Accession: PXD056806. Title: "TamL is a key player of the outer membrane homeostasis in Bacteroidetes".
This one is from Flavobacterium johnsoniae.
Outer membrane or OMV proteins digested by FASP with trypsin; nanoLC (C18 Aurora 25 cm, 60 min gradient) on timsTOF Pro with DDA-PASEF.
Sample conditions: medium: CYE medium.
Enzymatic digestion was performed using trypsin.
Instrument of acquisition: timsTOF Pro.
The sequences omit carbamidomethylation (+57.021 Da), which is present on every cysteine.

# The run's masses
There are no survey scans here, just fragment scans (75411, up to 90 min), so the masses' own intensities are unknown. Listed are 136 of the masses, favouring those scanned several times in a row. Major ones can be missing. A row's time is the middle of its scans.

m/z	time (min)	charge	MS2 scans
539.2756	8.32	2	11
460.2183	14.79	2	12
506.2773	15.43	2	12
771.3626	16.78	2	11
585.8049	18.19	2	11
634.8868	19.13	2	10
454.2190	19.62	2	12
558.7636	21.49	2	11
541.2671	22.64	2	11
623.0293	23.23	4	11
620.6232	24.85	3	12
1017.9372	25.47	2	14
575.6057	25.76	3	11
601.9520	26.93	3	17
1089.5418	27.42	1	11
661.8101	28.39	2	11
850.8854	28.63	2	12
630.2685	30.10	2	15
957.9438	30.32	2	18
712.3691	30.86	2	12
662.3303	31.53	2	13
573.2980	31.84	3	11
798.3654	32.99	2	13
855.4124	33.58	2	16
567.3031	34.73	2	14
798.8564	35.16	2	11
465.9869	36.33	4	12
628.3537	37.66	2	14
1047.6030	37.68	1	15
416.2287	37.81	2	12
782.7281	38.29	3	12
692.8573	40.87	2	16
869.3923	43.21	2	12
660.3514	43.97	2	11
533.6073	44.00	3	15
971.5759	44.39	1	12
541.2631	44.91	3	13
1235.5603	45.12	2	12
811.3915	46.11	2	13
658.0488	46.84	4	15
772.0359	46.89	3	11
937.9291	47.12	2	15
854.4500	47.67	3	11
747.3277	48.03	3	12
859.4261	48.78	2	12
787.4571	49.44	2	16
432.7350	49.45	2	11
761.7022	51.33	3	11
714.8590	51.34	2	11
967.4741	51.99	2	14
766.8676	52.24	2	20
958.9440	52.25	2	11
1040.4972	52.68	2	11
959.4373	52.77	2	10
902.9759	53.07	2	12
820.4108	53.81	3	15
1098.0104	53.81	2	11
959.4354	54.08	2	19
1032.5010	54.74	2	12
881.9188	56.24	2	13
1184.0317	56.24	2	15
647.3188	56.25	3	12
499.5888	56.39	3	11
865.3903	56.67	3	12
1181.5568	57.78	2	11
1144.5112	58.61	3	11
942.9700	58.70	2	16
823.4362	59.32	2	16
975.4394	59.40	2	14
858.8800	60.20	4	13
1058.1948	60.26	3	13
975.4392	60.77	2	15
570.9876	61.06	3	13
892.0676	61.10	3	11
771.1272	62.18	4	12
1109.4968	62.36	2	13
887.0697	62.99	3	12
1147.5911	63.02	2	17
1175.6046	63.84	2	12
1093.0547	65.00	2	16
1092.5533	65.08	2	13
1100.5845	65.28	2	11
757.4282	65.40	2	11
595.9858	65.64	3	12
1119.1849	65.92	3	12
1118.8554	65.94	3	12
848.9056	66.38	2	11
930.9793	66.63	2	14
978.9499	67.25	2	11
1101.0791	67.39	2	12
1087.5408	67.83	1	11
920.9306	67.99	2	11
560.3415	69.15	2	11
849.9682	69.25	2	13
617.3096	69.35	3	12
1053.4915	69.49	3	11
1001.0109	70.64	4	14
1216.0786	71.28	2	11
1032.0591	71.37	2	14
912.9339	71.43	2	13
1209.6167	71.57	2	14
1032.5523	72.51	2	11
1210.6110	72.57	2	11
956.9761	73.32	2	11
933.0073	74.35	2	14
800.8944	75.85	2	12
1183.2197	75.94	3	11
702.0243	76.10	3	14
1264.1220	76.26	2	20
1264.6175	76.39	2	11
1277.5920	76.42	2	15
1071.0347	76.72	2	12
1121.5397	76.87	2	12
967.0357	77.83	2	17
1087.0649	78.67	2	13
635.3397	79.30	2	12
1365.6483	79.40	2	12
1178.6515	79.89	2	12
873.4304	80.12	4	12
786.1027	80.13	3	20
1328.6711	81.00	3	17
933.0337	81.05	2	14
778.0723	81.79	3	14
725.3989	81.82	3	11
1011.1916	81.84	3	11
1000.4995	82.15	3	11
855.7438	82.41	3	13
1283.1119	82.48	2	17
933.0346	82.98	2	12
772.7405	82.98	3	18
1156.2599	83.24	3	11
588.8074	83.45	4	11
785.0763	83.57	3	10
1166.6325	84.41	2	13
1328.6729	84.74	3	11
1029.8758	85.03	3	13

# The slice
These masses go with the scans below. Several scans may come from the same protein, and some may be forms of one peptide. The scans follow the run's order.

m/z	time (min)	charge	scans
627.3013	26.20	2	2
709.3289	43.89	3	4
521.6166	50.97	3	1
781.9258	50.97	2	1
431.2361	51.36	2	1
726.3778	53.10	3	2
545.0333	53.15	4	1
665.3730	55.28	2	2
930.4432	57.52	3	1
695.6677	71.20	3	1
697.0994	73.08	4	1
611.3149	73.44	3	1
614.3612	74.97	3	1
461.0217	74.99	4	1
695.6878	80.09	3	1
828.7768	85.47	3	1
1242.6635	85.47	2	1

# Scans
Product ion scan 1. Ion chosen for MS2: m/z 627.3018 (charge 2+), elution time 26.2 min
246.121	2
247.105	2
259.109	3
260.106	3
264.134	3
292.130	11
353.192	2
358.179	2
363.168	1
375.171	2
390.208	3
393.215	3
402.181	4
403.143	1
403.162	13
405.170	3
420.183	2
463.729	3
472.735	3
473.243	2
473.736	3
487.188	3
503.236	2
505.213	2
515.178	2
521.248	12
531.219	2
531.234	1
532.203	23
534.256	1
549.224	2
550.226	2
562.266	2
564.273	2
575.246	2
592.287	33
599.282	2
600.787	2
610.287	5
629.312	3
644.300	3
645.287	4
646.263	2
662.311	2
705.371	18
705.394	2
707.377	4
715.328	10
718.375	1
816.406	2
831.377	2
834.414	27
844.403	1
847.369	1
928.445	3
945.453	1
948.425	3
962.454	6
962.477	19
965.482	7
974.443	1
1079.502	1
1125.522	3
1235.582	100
Candidate peptides:
1) QYQELAMQSR (99%)
From: Periplasmic beta-glucosidase (SAMN05444388_101366, A0A1M5GDM2)
Matched peaks: 390.208 y3; 521.248 y4; 592.287 y5; 705.371 y6; 353.192 y6++; 834.414 y7; 962.477 y8; 1125.522 y9; 292.130 b2; 420.183 b3; 549.224 b4; 662.311 b5; 1079.502 b9; 503.236 y4-H2O; 816.406 y7-H2O; 945.453 y8-NH3; 472.735 y8-H2O++; 402.181 b3-H2O; 403.162 b3-NH3; 531.219 b4-H2O; 532.203 b4-NH3; 644.300 b5-H2O; 645.287 b5-NH3; 715.328 b6-H2O; 847.369 b7-NH3; 974.443 b8-H2O; 264.134 a2; 260.106 MQ internal; 534.256 YQEL internal

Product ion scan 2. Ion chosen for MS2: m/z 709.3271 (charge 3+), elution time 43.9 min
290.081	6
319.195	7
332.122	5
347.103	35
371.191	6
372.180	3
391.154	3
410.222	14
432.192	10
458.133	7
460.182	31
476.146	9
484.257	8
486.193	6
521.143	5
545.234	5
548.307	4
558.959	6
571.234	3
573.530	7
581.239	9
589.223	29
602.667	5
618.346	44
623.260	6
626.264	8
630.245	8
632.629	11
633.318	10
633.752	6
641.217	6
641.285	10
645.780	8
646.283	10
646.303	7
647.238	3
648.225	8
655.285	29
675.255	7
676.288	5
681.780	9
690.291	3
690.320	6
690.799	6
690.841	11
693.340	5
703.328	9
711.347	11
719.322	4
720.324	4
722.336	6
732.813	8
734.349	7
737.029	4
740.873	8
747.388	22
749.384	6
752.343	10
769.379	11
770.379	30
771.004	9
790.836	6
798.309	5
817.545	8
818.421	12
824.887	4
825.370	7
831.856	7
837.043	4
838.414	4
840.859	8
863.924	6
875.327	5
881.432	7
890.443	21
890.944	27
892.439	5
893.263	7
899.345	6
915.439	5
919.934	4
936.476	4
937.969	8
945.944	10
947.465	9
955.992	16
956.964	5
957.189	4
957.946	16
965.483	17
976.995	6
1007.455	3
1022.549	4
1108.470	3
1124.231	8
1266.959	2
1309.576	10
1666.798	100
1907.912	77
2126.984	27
Candidate peptides:
1) GCEIEGTNKDGFAEAVETAK (99%)
From: Periplasmic beta-glucosidase (SAMN05444388_101366, A0A1M5GDM2)
Matched peaks: 319.195 y3; 618.346 y6; 747.388 y7; 818.421 y8; 965.483 y9; 633.318 y12++; 740.873 y14++; 769.379 y15++; 1666.798 y16; 890.443 y17++; 690.320 y19+++; 347.103 b3; 460.182 b4; 589.223 b5; 581.239 b11++; 690.291 b13++; 947.465 y9-H2O; 824.887 y16-H2O++; 825.370 y16-NH3++; 881.432 y17-H2O++; 945.944 y18-H2O++; 645.780 b12-H2O++; 681.780 b13-NH3++; 432.192 a4; 703.328 parent-H2O+++; 371.191 AEAV internal; 646.283 b12-H2O++ iso1; 890.944 y17++ iso1

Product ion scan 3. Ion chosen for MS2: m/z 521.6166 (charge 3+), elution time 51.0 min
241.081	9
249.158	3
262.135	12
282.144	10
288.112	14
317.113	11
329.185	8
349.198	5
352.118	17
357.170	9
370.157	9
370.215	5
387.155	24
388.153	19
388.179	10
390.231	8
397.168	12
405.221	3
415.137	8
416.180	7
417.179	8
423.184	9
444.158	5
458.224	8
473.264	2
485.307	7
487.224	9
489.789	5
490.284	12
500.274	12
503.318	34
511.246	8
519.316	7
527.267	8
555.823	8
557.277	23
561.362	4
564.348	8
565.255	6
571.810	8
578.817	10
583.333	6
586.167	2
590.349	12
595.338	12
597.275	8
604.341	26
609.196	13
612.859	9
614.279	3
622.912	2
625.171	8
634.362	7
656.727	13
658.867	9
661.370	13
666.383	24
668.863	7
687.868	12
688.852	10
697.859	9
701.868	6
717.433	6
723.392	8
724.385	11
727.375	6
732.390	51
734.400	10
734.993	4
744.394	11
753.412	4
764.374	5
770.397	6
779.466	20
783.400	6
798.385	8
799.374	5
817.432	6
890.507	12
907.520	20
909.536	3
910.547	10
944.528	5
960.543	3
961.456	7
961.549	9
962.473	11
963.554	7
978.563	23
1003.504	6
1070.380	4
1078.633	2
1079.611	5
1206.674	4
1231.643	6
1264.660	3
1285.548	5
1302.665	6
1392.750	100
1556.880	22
Candidate peptides:
1) VAGEEVAQLYLKDK (99%)
From: Periplasmic beta-glucosidase (SAMN05444388_101366, A0A1M5GDM2)
Matched peaks: 262.135 y2; 390.231 y3; 503.318 y4; 666.383 y5; 779.466 y6; 907.520 y7; 978.563 y8; 489.789 y8++; 1206.674 y10; 1392.750 y12; 732.390 y13++; 357.170 b4; 485.307 y4-H2O; 890.507 y7-NH3; 960.543 y8-H2O; 961.549 y8-NH3; 595.338 y10-NH3++; 687.868 y12-H2O++; 723.392 y13-H2O++; 329.185 a4

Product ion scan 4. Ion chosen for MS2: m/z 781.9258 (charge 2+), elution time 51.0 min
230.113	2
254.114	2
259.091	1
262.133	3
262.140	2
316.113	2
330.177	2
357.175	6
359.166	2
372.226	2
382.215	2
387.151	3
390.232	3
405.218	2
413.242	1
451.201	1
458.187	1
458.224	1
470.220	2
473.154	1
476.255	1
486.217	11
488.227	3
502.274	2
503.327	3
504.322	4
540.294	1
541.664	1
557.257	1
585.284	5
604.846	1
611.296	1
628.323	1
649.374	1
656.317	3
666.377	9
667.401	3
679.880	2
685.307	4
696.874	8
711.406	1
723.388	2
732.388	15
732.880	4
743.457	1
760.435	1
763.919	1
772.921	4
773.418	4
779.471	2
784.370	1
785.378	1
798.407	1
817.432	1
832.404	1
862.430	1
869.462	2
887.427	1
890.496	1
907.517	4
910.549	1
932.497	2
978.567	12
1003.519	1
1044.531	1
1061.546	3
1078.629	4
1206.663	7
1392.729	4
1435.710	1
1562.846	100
Same neutral mass as scan 3, in a different charge state and at about the same time. Recurring here: scan 3's y3, y5, y6, y7, y8, y10, y12 and y13++.
Candidate peptides:
1) VAGEEVAQLYLKDK (99%)
From: Periplasmic beta-glucosidase (SAMN05444388_101366, A0A1M5GDM2)
Matched peaks: 262.140 y2; 390.232 y3; 666.377 y5; 779.471 y6; 907.517 y7; 978.567 y8; 1206.663 y10; 1392.729 y12; 696.874 y12++; 732.388 y13++; 357.175 b4; 486.217 b5; 585.284 b6; 656.317 b7; 784.370 b8; 372.226 y3-H2O; 890.496 y7-NH3; 723.388 y13-H2O++; 458.224 a5; 628.323 a7; 772.921 parent-H2O++; 773.418 parent-NH3++; 316.113 GEE internal; 387.151 AGEE internal

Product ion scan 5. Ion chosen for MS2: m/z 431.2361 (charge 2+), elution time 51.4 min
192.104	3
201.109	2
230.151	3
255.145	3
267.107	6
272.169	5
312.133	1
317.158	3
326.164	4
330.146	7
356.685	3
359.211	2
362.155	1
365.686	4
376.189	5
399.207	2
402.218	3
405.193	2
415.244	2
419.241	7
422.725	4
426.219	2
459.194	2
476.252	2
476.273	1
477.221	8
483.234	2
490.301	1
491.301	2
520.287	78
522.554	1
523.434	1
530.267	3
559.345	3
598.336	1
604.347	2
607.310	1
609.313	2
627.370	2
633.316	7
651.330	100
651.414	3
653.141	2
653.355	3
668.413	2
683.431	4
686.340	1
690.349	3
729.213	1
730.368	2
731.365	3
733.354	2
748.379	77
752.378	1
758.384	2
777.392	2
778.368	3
Candidate peptides:
1) LPMTFPR (99%)
From: Periplasmic beta-glucosidase (SAMN05444388_101366, A0A1M5GDM2)
Matched peaks: 272.169 y2; 419.241 y3; 520.287 y4; 651.330 y5; 326.164 y5++; 748.379 y6; 255.145 y2-NH3; 402.218 y3-NH3; 633.316 y5-H2O; 317.158 y5-H2O++; 730.368 y6-H2O; 731.365 y6-NH3; 365.686 y6-H2O++; 422.725 parent-NH3++; 330.146 PMT internal

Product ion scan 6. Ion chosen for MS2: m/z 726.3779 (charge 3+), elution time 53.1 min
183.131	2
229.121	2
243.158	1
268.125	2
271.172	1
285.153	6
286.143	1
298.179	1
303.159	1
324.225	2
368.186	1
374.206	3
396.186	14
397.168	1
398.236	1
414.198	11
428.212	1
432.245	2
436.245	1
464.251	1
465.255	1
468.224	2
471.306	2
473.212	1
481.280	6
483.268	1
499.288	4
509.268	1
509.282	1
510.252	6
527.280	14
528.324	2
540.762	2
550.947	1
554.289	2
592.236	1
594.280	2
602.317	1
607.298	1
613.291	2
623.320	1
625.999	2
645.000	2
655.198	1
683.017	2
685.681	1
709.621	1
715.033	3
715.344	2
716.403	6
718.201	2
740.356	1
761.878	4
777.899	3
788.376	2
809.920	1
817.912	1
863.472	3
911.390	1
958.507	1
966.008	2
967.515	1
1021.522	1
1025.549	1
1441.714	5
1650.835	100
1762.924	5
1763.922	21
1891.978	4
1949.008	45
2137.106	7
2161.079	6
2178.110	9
Candidate peptides:
1) EVGQIPIYYNHFSTGRPAK (90%)
From: Periplasmic beta-glucosidase (SAMN05444388_101366, A0A1M5GDM2)
Matched peaks: 471.306 y4; 528.324 y5; 716.403 y7; 863.472 y8; 432.245 y8++; 1650.835 y14; 1763.922 y15; 1891.978 y16; 1949.008 y17; 229.121 b2; 286.143 b3; 414.198 b4; 527.280 b5; 298.179 y3-NH3; 966.008 y17-H2O++; 268.125 b3-H2O; 396.186 b4-H2O; 397.168 b4-NH3; 509.268 b5-H2O; 510.252 b5-NH3; 607.298 b6-NH3; 499.288 a5; 285.153 VGQ internal; 374.206 PIY internal; 473.212 HFST internal; 788.376 PIYYNH internal

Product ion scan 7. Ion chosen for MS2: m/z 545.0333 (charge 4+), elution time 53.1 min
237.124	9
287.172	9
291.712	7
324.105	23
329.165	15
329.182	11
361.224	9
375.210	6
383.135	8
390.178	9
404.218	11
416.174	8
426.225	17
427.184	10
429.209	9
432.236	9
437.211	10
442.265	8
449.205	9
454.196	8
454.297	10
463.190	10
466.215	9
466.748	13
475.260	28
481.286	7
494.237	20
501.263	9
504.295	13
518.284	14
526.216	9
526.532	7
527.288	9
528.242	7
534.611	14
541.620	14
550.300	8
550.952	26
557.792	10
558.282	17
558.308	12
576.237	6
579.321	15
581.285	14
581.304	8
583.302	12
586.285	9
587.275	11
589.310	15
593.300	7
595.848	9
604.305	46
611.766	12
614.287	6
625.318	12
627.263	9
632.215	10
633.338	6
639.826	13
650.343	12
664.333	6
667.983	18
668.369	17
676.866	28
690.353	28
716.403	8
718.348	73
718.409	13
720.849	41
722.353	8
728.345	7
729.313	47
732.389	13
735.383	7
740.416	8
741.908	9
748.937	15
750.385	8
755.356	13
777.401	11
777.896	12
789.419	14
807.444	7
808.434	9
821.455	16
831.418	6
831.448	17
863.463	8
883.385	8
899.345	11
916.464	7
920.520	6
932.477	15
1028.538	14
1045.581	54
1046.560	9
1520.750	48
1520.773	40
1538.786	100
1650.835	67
The same neutral mass as scan 6, at another charge and at about the same time. Shared peaks include that scan's b5, y7, y8, y8++ and y14.
Candidate peptides:
1) EVGQIPIYYNHFSTGRPAK (90%)
From: Periplasmic beta-glucosidase (SAMN05444388_101366, A0A1M5GDM2)
Matched peaks: 716.403 y7; 863.463 y8; 432.236 y8++; 557.792 y10++; 720.849 y12++; 777.401 y13++; 1650.835 y14; 550.952 y14+++; 650.343 y17+++; 527.288 b5; 722.353 b12-H2O++; 777.896 y13++ iso1

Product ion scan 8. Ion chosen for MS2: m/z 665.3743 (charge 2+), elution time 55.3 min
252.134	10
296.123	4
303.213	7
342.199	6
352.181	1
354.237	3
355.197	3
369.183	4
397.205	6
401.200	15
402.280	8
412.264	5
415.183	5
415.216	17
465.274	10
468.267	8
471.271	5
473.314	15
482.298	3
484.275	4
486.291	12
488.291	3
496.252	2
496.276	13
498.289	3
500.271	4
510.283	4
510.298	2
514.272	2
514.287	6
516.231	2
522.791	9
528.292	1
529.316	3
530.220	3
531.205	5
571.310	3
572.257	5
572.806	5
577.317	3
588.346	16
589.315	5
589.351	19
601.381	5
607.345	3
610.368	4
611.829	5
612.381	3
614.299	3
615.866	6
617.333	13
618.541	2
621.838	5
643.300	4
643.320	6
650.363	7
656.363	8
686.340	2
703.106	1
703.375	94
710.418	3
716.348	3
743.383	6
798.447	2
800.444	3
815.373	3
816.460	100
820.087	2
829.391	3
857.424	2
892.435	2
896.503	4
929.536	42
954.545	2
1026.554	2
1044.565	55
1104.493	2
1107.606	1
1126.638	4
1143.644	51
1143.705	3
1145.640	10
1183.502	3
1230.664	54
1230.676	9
Candidate peptides:
1) VSVDLIDDAVKR (99%)
From: Periplasmic beta-glucosidase (SAMN05444388_101366, A0A1M5GDM2)
Matched peaks: 303.213 y2; 402.280 y3; 473.314 y4; 588.346 y5; 703.375 y6; 816.460 y7; 929.536 y8; 465.274 y8++; 1044.565 y9; 522.791 y9++; 1143.644 y10; 1230.664 y11; 401.200 b4; 514.287 b5; 857.424 b8; 571.310 y5-NH3; 686.340 y6-NH3; 798.447 y7-H2O; 1026.554 y9-H2O; 514.272 y9-NH3++; 496.276 b5-H2O; 486.291 a5; 656.363 parent-H2O++; 342.199 DLI internal; 415.183 IDDA internal; 415.216 SVDL internal

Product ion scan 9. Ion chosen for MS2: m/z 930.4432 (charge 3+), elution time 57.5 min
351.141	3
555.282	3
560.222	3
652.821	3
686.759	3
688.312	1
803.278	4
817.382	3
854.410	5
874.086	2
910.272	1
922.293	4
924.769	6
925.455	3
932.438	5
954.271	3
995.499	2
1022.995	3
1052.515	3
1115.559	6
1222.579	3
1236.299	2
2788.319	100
Candidate peptides:
1) ATEEEKQYQITMLDNLHNFHEAK (60%)
From: Fused isobutyryl-CoA mutase (icmF, A5FHG1), if the peptide is right
Matched peaks: 995.499 y8; 555.282 y9++; 1115.559 y18++; 560.222 b5; 688.312 b6; 1022.995 b17++; 924.769 parent-NH3+++

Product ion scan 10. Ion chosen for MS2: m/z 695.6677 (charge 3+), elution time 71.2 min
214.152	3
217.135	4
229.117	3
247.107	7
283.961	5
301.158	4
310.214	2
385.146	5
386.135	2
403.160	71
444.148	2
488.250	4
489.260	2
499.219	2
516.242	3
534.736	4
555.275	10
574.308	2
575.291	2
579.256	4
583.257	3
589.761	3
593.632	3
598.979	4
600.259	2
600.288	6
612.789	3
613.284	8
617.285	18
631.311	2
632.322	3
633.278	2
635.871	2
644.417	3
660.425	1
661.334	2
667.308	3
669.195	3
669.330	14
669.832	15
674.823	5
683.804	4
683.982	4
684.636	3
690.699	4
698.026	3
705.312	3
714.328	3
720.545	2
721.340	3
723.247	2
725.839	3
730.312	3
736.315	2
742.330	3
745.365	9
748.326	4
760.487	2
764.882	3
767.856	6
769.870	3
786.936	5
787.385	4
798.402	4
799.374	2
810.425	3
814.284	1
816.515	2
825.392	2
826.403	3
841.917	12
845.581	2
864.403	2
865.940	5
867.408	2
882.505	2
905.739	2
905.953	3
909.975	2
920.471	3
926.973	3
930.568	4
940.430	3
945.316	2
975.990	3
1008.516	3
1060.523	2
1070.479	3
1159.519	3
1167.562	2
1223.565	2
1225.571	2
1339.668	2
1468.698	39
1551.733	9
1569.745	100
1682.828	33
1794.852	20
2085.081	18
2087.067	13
Candidate peptides:
1) [Gln->pyro-Glu]-QYQITMLDNLHNFHEAK (99%)
From: Fused isobutyryl-CoA mutase (icmF, A5FHG1)
Matched peaks: 631.311 y5; 745.365 y6; 555.275 y9++; 612.789 y10++; 669.330 y11++; 1468.698 y12; 1569.745 y13; 1682.828 y14; 841.917 y14++; 905.953 y15++; 403.160 b3; 516.242 b4; 617.285 b5; 748.326 b6; 864.403 y7-H2O; 725.839 y12-H2O++; 1551.733 y13-H2O; 385.146 b3-H2O; 386.135 b3-NH3; 499.219 b4-NH3; 600.259 b5-NH3; 730.312 b6-H2O; 247.107 a2; 488.250 a4; 229.117 LD internal; 669.832 y11++ iso1

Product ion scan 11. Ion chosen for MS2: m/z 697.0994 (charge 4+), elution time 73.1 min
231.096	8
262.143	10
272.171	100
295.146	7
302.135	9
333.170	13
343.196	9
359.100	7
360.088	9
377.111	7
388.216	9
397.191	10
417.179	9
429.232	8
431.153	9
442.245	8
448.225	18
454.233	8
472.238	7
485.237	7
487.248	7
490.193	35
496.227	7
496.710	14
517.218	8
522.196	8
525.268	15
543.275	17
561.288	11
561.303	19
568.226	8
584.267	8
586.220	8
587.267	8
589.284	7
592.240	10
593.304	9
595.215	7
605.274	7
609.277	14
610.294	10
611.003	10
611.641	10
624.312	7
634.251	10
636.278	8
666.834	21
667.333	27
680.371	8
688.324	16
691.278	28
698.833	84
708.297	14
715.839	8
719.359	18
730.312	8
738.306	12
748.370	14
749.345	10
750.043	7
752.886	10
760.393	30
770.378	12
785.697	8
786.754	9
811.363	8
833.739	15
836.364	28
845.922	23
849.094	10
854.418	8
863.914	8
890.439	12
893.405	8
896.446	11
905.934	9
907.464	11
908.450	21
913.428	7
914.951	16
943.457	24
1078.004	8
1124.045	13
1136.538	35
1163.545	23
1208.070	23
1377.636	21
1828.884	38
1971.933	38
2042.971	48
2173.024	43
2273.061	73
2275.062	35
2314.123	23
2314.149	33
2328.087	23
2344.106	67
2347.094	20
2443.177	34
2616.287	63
Candidate peptides:
1) VAATEASASGIHWTFAPMVDISRDPR (90%)
From: Periplasmic beta-glucosidase (SAMN05444388_101366, A0A1M5GDM2)
Matched peaks: 272.171 y2; 593.304 y10++; 752.886 y13++; 845.922 y14++; 719.359 y19+++; 748.370 y20+++; 2314.149 y21; 2443.177 y22; 343.196 b4; 472.238 b5; 543.275 b6; 1828.884 b18; 914.951 b18++; 2042.971 b20; 454.233 b5-H2O; 525.268 b6-H2O; 770.378 b9-H2O; 905.934 b18-H2O++; 302.135 ATE internal

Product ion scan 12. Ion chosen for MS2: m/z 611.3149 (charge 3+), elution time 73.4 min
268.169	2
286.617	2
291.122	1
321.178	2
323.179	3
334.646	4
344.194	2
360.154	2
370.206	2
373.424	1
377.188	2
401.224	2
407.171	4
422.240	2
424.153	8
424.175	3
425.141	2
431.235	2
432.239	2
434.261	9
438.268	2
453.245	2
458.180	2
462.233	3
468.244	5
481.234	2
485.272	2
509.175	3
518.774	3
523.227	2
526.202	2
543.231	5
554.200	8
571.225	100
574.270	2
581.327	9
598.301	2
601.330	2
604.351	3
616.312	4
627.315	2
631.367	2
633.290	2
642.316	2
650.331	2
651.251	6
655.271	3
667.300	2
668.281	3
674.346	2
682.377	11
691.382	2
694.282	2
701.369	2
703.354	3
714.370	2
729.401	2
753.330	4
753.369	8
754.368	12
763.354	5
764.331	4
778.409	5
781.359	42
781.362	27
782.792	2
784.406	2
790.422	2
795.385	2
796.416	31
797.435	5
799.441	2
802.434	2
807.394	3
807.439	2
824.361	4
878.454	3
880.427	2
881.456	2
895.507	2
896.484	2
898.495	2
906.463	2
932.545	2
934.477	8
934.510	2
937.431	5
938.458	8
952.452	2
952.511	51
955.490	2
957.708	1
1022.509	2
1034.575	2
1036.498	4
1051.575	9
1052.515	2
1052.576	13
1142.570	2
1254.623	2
Candidate peptides:
1) HNGDFPIVGVNTFLSSK (99%)
From: Fused isobutyryl-CoA mutase (icmF, A5FHG1)
Matched peaks: 321.178 y3; 434.261 y4; 581.327 y5; 682.377 y6; 796.416 y7; 952.511 y9; 1051.575 y10; 631.367 y12++; 424.153 b4; 571.225 b5; 668.281 b6; 334.646 b6++; 781.362 b7; 880.427 b8; 518.774 b10++; 778.409 y7-H2O; 878.454 y8-NH3; 934.510 y9-H2O; 468.244 y9-NH3++; 291.122 b3-H2O; 554.200 b5-NH3; 651.251 b6-NH3; 763.354 b7-H2O; 764.331 b7-NH3; 543.231 a5; 753.369 a7; 360.154 DFP internal; 370.206 VGVN internal; 462.233 VNTF internal

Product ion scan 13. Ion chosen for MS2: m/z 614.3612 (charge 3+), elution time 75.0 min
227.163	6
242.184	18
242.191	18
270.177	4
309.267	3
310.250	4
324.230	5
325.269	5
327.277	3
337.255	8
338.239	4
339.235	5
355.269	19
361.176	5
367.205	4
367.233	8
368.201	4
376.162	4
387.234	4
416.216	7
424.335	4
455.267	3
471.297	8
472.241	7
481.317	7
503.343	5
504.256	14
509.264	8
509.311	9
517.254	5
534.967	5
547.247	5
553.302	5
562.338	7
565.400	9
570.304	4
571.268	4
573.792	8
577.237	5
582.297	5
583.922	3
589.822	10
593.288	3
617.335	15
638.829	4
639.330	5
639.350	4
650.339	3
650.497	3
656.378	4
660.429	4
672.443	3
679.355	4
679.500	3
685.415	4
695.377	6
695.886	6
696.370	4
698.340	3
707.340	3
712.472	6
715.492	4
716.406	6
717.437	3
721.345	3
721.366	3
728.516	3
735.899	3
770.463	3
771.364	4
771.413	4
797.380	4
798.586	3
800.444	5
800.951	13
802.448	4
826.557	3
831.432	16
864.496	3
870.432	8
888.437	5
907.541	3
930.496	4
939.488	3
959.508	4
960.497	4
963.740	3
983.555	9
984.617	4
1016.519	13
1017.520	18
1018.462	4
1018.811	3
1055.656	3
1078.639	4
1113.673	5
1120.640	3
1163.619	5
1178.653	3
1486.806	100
Candidate peptides:
1) LKIPLLFGQDVIHGYK (99%)
From: Periplasmic beta-glucosidase (SAMN05444388_101366, A0A1M5GDM2)
Matched peaks: 367.205 y3; 504.256 y4; 617.335 y5; 716.406 y6; 831.432 y7; 416.216 y7++; 959.508 y8; 1016.519 y9; 582.297 y10++; 638.829 y11++; 695.377 y12++; 1486.806 y13; 800.444 y14++; 864.496 y15++; 242.184 b2; 355.269 b3; 565.400 b5; 573.792 y10-NH3++; 337.255 b3-H2O; 338.239 b3-NH3; 327.277 a3; 339.235 KIP internal; 471.297 PLLF internal; 656.378 PLLFGQ internal; 639.330 y11++ iso1

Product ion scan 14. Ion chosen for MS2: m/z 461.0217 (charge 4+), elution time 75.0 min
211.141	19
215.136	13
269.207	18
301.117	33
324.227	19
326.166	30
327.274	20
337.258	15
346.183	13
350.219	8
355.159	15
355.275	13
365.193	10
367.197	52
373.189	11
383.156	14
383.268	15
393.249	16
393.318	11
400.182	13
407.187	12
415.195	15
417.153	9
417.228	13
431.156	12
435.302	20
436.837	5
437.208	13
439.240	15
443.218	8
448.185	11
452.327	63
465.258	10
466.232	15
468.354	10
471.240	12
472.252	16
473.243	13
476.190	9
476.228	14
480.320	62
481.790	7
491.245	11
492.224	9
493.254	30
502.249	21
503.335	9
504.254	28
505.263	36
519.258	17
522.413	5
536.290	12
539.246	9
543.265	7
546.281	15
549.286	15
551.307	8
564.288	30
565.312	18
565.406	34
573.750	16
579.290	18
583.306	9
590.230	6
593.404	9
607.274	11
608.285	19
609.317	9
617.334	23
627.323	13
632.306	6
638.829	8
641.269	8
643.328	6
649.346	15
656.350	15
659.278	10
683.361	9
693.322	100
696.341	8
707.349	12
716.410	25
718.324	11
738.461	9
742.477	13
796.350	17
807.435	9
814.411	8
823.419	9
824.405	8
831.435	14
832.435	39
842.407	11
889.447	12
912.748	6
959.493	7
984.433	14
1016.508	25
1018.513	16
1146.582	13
Same neutral mass as scan 13, at another charge and at about the same time. The peaks in common include that scan's y3, y4, y5, y6, y7, y8, y9 and y11++.
Candidate peptides:
1) LKIPLLFGQDVIHGYK (99%)
From: Periplasmic beta-glucosidase (SAMN05444388_101366, A0A1M5GDM2)
Matched peaks: 367.197 y3; 504.254 y4; 617.334 y5; 716.410 y6; 831.435 y7; 959.493 y8; 1016.508 y9; 638.829 y11++; 355.275 b3; 452.327 b4; 565.406 b5; 814.411 y7-NH3; 471.240 y8-H2O++; 337.258 b3-H2O; 435.302 b4-NH3; 327.274 a3; 324.227 IPL internal; 350.219 VIH internal; 400.182 GQDV internal; 448.185 FGQD internal

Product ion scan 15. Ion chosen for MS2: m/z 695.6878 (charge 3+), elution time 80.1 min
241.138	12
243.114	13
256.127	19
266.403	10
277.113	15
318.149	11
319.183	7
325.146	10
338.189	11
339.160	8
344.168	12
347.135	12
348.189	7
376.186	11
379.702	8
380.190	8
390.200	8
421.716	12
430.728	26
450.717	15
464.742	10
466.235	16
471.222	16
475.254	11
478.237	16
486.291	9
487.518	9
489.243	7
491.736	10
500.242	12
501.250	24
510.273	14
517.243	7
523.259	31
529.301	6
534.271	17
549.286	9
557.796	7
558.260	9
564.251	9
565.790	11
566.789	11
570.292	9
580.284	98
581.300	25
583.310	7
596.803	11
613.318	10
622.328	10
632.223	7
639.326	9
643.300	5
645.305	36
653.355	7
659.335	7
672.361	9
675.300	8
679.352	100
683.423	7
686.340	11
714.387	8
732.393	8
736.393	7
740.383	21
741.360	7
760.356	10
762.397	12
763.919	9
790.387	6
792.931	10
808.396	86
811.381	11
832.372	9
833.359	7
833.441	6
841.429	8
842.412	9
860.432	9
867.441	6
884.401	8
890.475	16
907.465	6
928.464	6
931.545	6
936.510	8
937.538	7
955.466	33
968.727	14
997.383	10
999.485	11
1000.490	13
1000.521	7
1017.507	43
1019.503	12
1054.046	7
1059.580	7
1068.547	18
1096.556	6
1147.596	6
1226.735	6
Candidate peptides:
1) VCSLGQITSALFEVGGQYR (99%)
From: Fused isobutyryl-CoA mutase (icmF, A5FHG1)
Matched peaks: 466.235 y3; 523.259 y4; 580.284 y5; 679.352 y6; 808.396 y7; 955.466 y8; 478.237 y8++; 1068.547 y9; 570.292 y10++; 347.135 b3; 517.243 b5; 645.305 b6; 1017.507 b10; 790.387 y7-H2O; 740.383 b7-H2O; 741.360 b7-NH3; 841.429 b8-H2O; 842.412 b8-NH3; 928.464 b9-H2O; 999.485 b10-H2O; 1000.490 b10-NH3; 376.186 FEV internal; 390.200 LFE internal

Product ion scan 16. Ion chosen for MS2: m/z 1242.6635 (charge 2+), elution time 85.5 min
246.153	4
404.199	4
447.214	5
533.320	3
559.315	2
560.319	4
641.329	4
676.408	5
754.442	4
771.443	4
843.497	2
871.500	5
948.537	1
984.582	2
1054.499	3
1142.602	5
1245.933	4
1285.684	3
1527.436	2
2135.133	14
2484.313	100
Candidate peptides:
1) TTFPLPLAEAASWDLQAIELAAR (90%)
From: Periplasmic beta-glucosidase (SAMN05444388_101366, A0A1M5GDM2)
Matched peaks: 246.153 y2; 559.315 y5; 871.500 y8; 984.582 y9; 1285.684 y11; 2135.133 y20; 447.214 b4; 2484.313 parent

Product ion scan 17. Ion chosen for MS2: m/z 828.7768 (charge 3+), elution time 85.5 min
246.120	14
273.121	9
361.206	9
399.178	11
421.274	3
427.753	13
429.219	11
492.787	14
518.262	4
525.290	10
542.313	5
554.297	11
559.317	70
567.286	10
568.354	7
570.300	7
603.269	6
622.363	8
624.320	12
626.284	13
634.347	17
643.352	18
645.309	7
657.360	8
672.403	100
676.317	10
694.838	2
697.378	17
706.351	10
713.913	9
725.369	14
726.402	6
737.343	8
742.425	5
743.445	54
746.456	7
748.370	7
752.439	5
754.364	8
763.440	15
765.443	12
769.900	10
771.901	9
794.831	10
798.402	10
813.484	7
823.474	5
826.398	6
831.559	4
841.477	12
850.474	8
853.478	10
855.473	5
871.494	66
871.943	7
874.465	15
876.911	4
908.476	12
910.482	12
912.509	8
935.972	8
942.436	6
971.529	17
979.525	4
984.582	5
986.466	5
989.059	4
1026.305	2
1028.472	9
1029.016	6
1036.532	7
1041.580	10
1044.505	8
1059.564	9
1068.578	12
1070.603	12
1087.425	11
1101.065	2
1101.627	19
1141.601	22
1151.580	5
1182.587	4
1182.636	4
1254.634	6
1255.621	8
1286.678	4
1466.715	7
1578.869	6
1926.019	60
The same neutral mass as scan 16, at another charge and at about the same time. Shared peaks include scan 16's y5, y8 and y9.
Candidate peptides:
1) TTFPLPLAEAASWDLQAIELAAR (90%)
From: Periplasmic beta-glucosidase (SAMN05444388_101366, A0A1M5GDM2)
Matched peaks: 559.317 y5; 672.403 y6; 743.445 y7; 871.494 y8; 984.582 y9; 492.787 y9++; 643.352 y11++; 1141.601 y21++; 657.360 b6; 841.477 b8; 1041.580 b10; 1926.019 b18; 726.402 y7-NH3; 853.478 y8-H2O; 634.347 y11-H2O++; 1059.564 y20-NH3++; 429.219 b4-H2O; 752.439 b7-H2O; 823.474 b8-H2O; 813.484 a8

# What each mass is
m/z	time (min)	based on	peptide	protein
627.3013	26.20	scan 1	QYQELAMQSR	Periplasmic beta-glucosidase (A0A1M5GDM2)
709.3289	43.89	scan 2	GCEIEGTNKDGFAEAVETAK	Periplasmic beta-glucosidase (A0A1M5GDM2)
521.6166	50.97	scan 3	VAGEEVAQLYLKDK	Periplasmic beta-glucosidase (A0A1M5GDM2)
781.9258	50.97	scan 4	VAGEEVAQLYLKDK	Periplasmic beta-glucosidase (A0A1M5GDM2)
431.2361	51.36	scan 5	LPMTFPR	Periplasmic beta-glucosidase (A0A1M5GDM2)
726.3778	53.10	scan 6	EVGQIPIYYNHFSTGRPAK	Periplasmic beta-glucosidase (A0A1M5GDM2)
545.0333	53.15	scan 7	EVGQIPIYYNHFSTGRPAK	Periplasmic beta-glucosidase (A0A1M5GDM2)
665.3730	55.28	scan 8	VSVDLIDDAVKR	Periplasmic beta-glucosidase (A0A1M5GDM2)
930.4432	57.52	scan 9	ATEEEKQYQITMLDNLHNFHEAK (uncertain)	icmF, if the peptide is right
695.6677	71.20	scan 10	[Gln->pyro-Glu]-QYQITMLDNLHNFHEAK	icmF
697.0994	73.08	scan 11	VAATEASASGIHWTFAPMVDISRDPR	Periplasmic beta-glucosidase (A0A1M5GDM2)
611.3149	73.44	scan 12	HNGDFPIVGVNTFLSSK	icmF
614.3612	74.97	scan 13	LKIPLLFGQDVIHGYK	Periplasmic beta-glucosidase (A0A1M5GDM2)
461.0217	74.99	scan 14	LKIPLLFGQDVIHGYK	Periplasmic beta-glucosidase (A0A1M5GDM2)
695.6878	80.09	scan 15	VCSLGQITSALFEVGGQYR	icmF
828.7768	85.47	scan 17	TTFPLPLAEAASWDLQAIELAAR	Periplasmic beta-glucosidase (A0A1M5GDM2)
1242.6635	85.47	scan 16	TTFPLPLAEAASWDLQAIELAAR	Periplasmic beta-glucosidase (A0A1M5GDM2)

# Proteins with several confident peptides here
- Scans 1, 2, 3, 4, 5, 6, 7, 8, 11, 13, 14, 16 and 17: 9 peptides of Periplasmic beta-glucosidase (SAMN05444388_101366, A0A1M5GDM2). These scans cover residues 85-159, 330-341, 456-475, 570-595 and 656-669 of its 743 residues.
- Scans 10, 12 and 15: 3 peptides of Fused isobutyryl-CoA mutase (icmF, A5FHG1). These scans cover residues 1046-1062, 1081-1097 and 1125-1143 of its 1146 residues. Scan 9 may belong here too.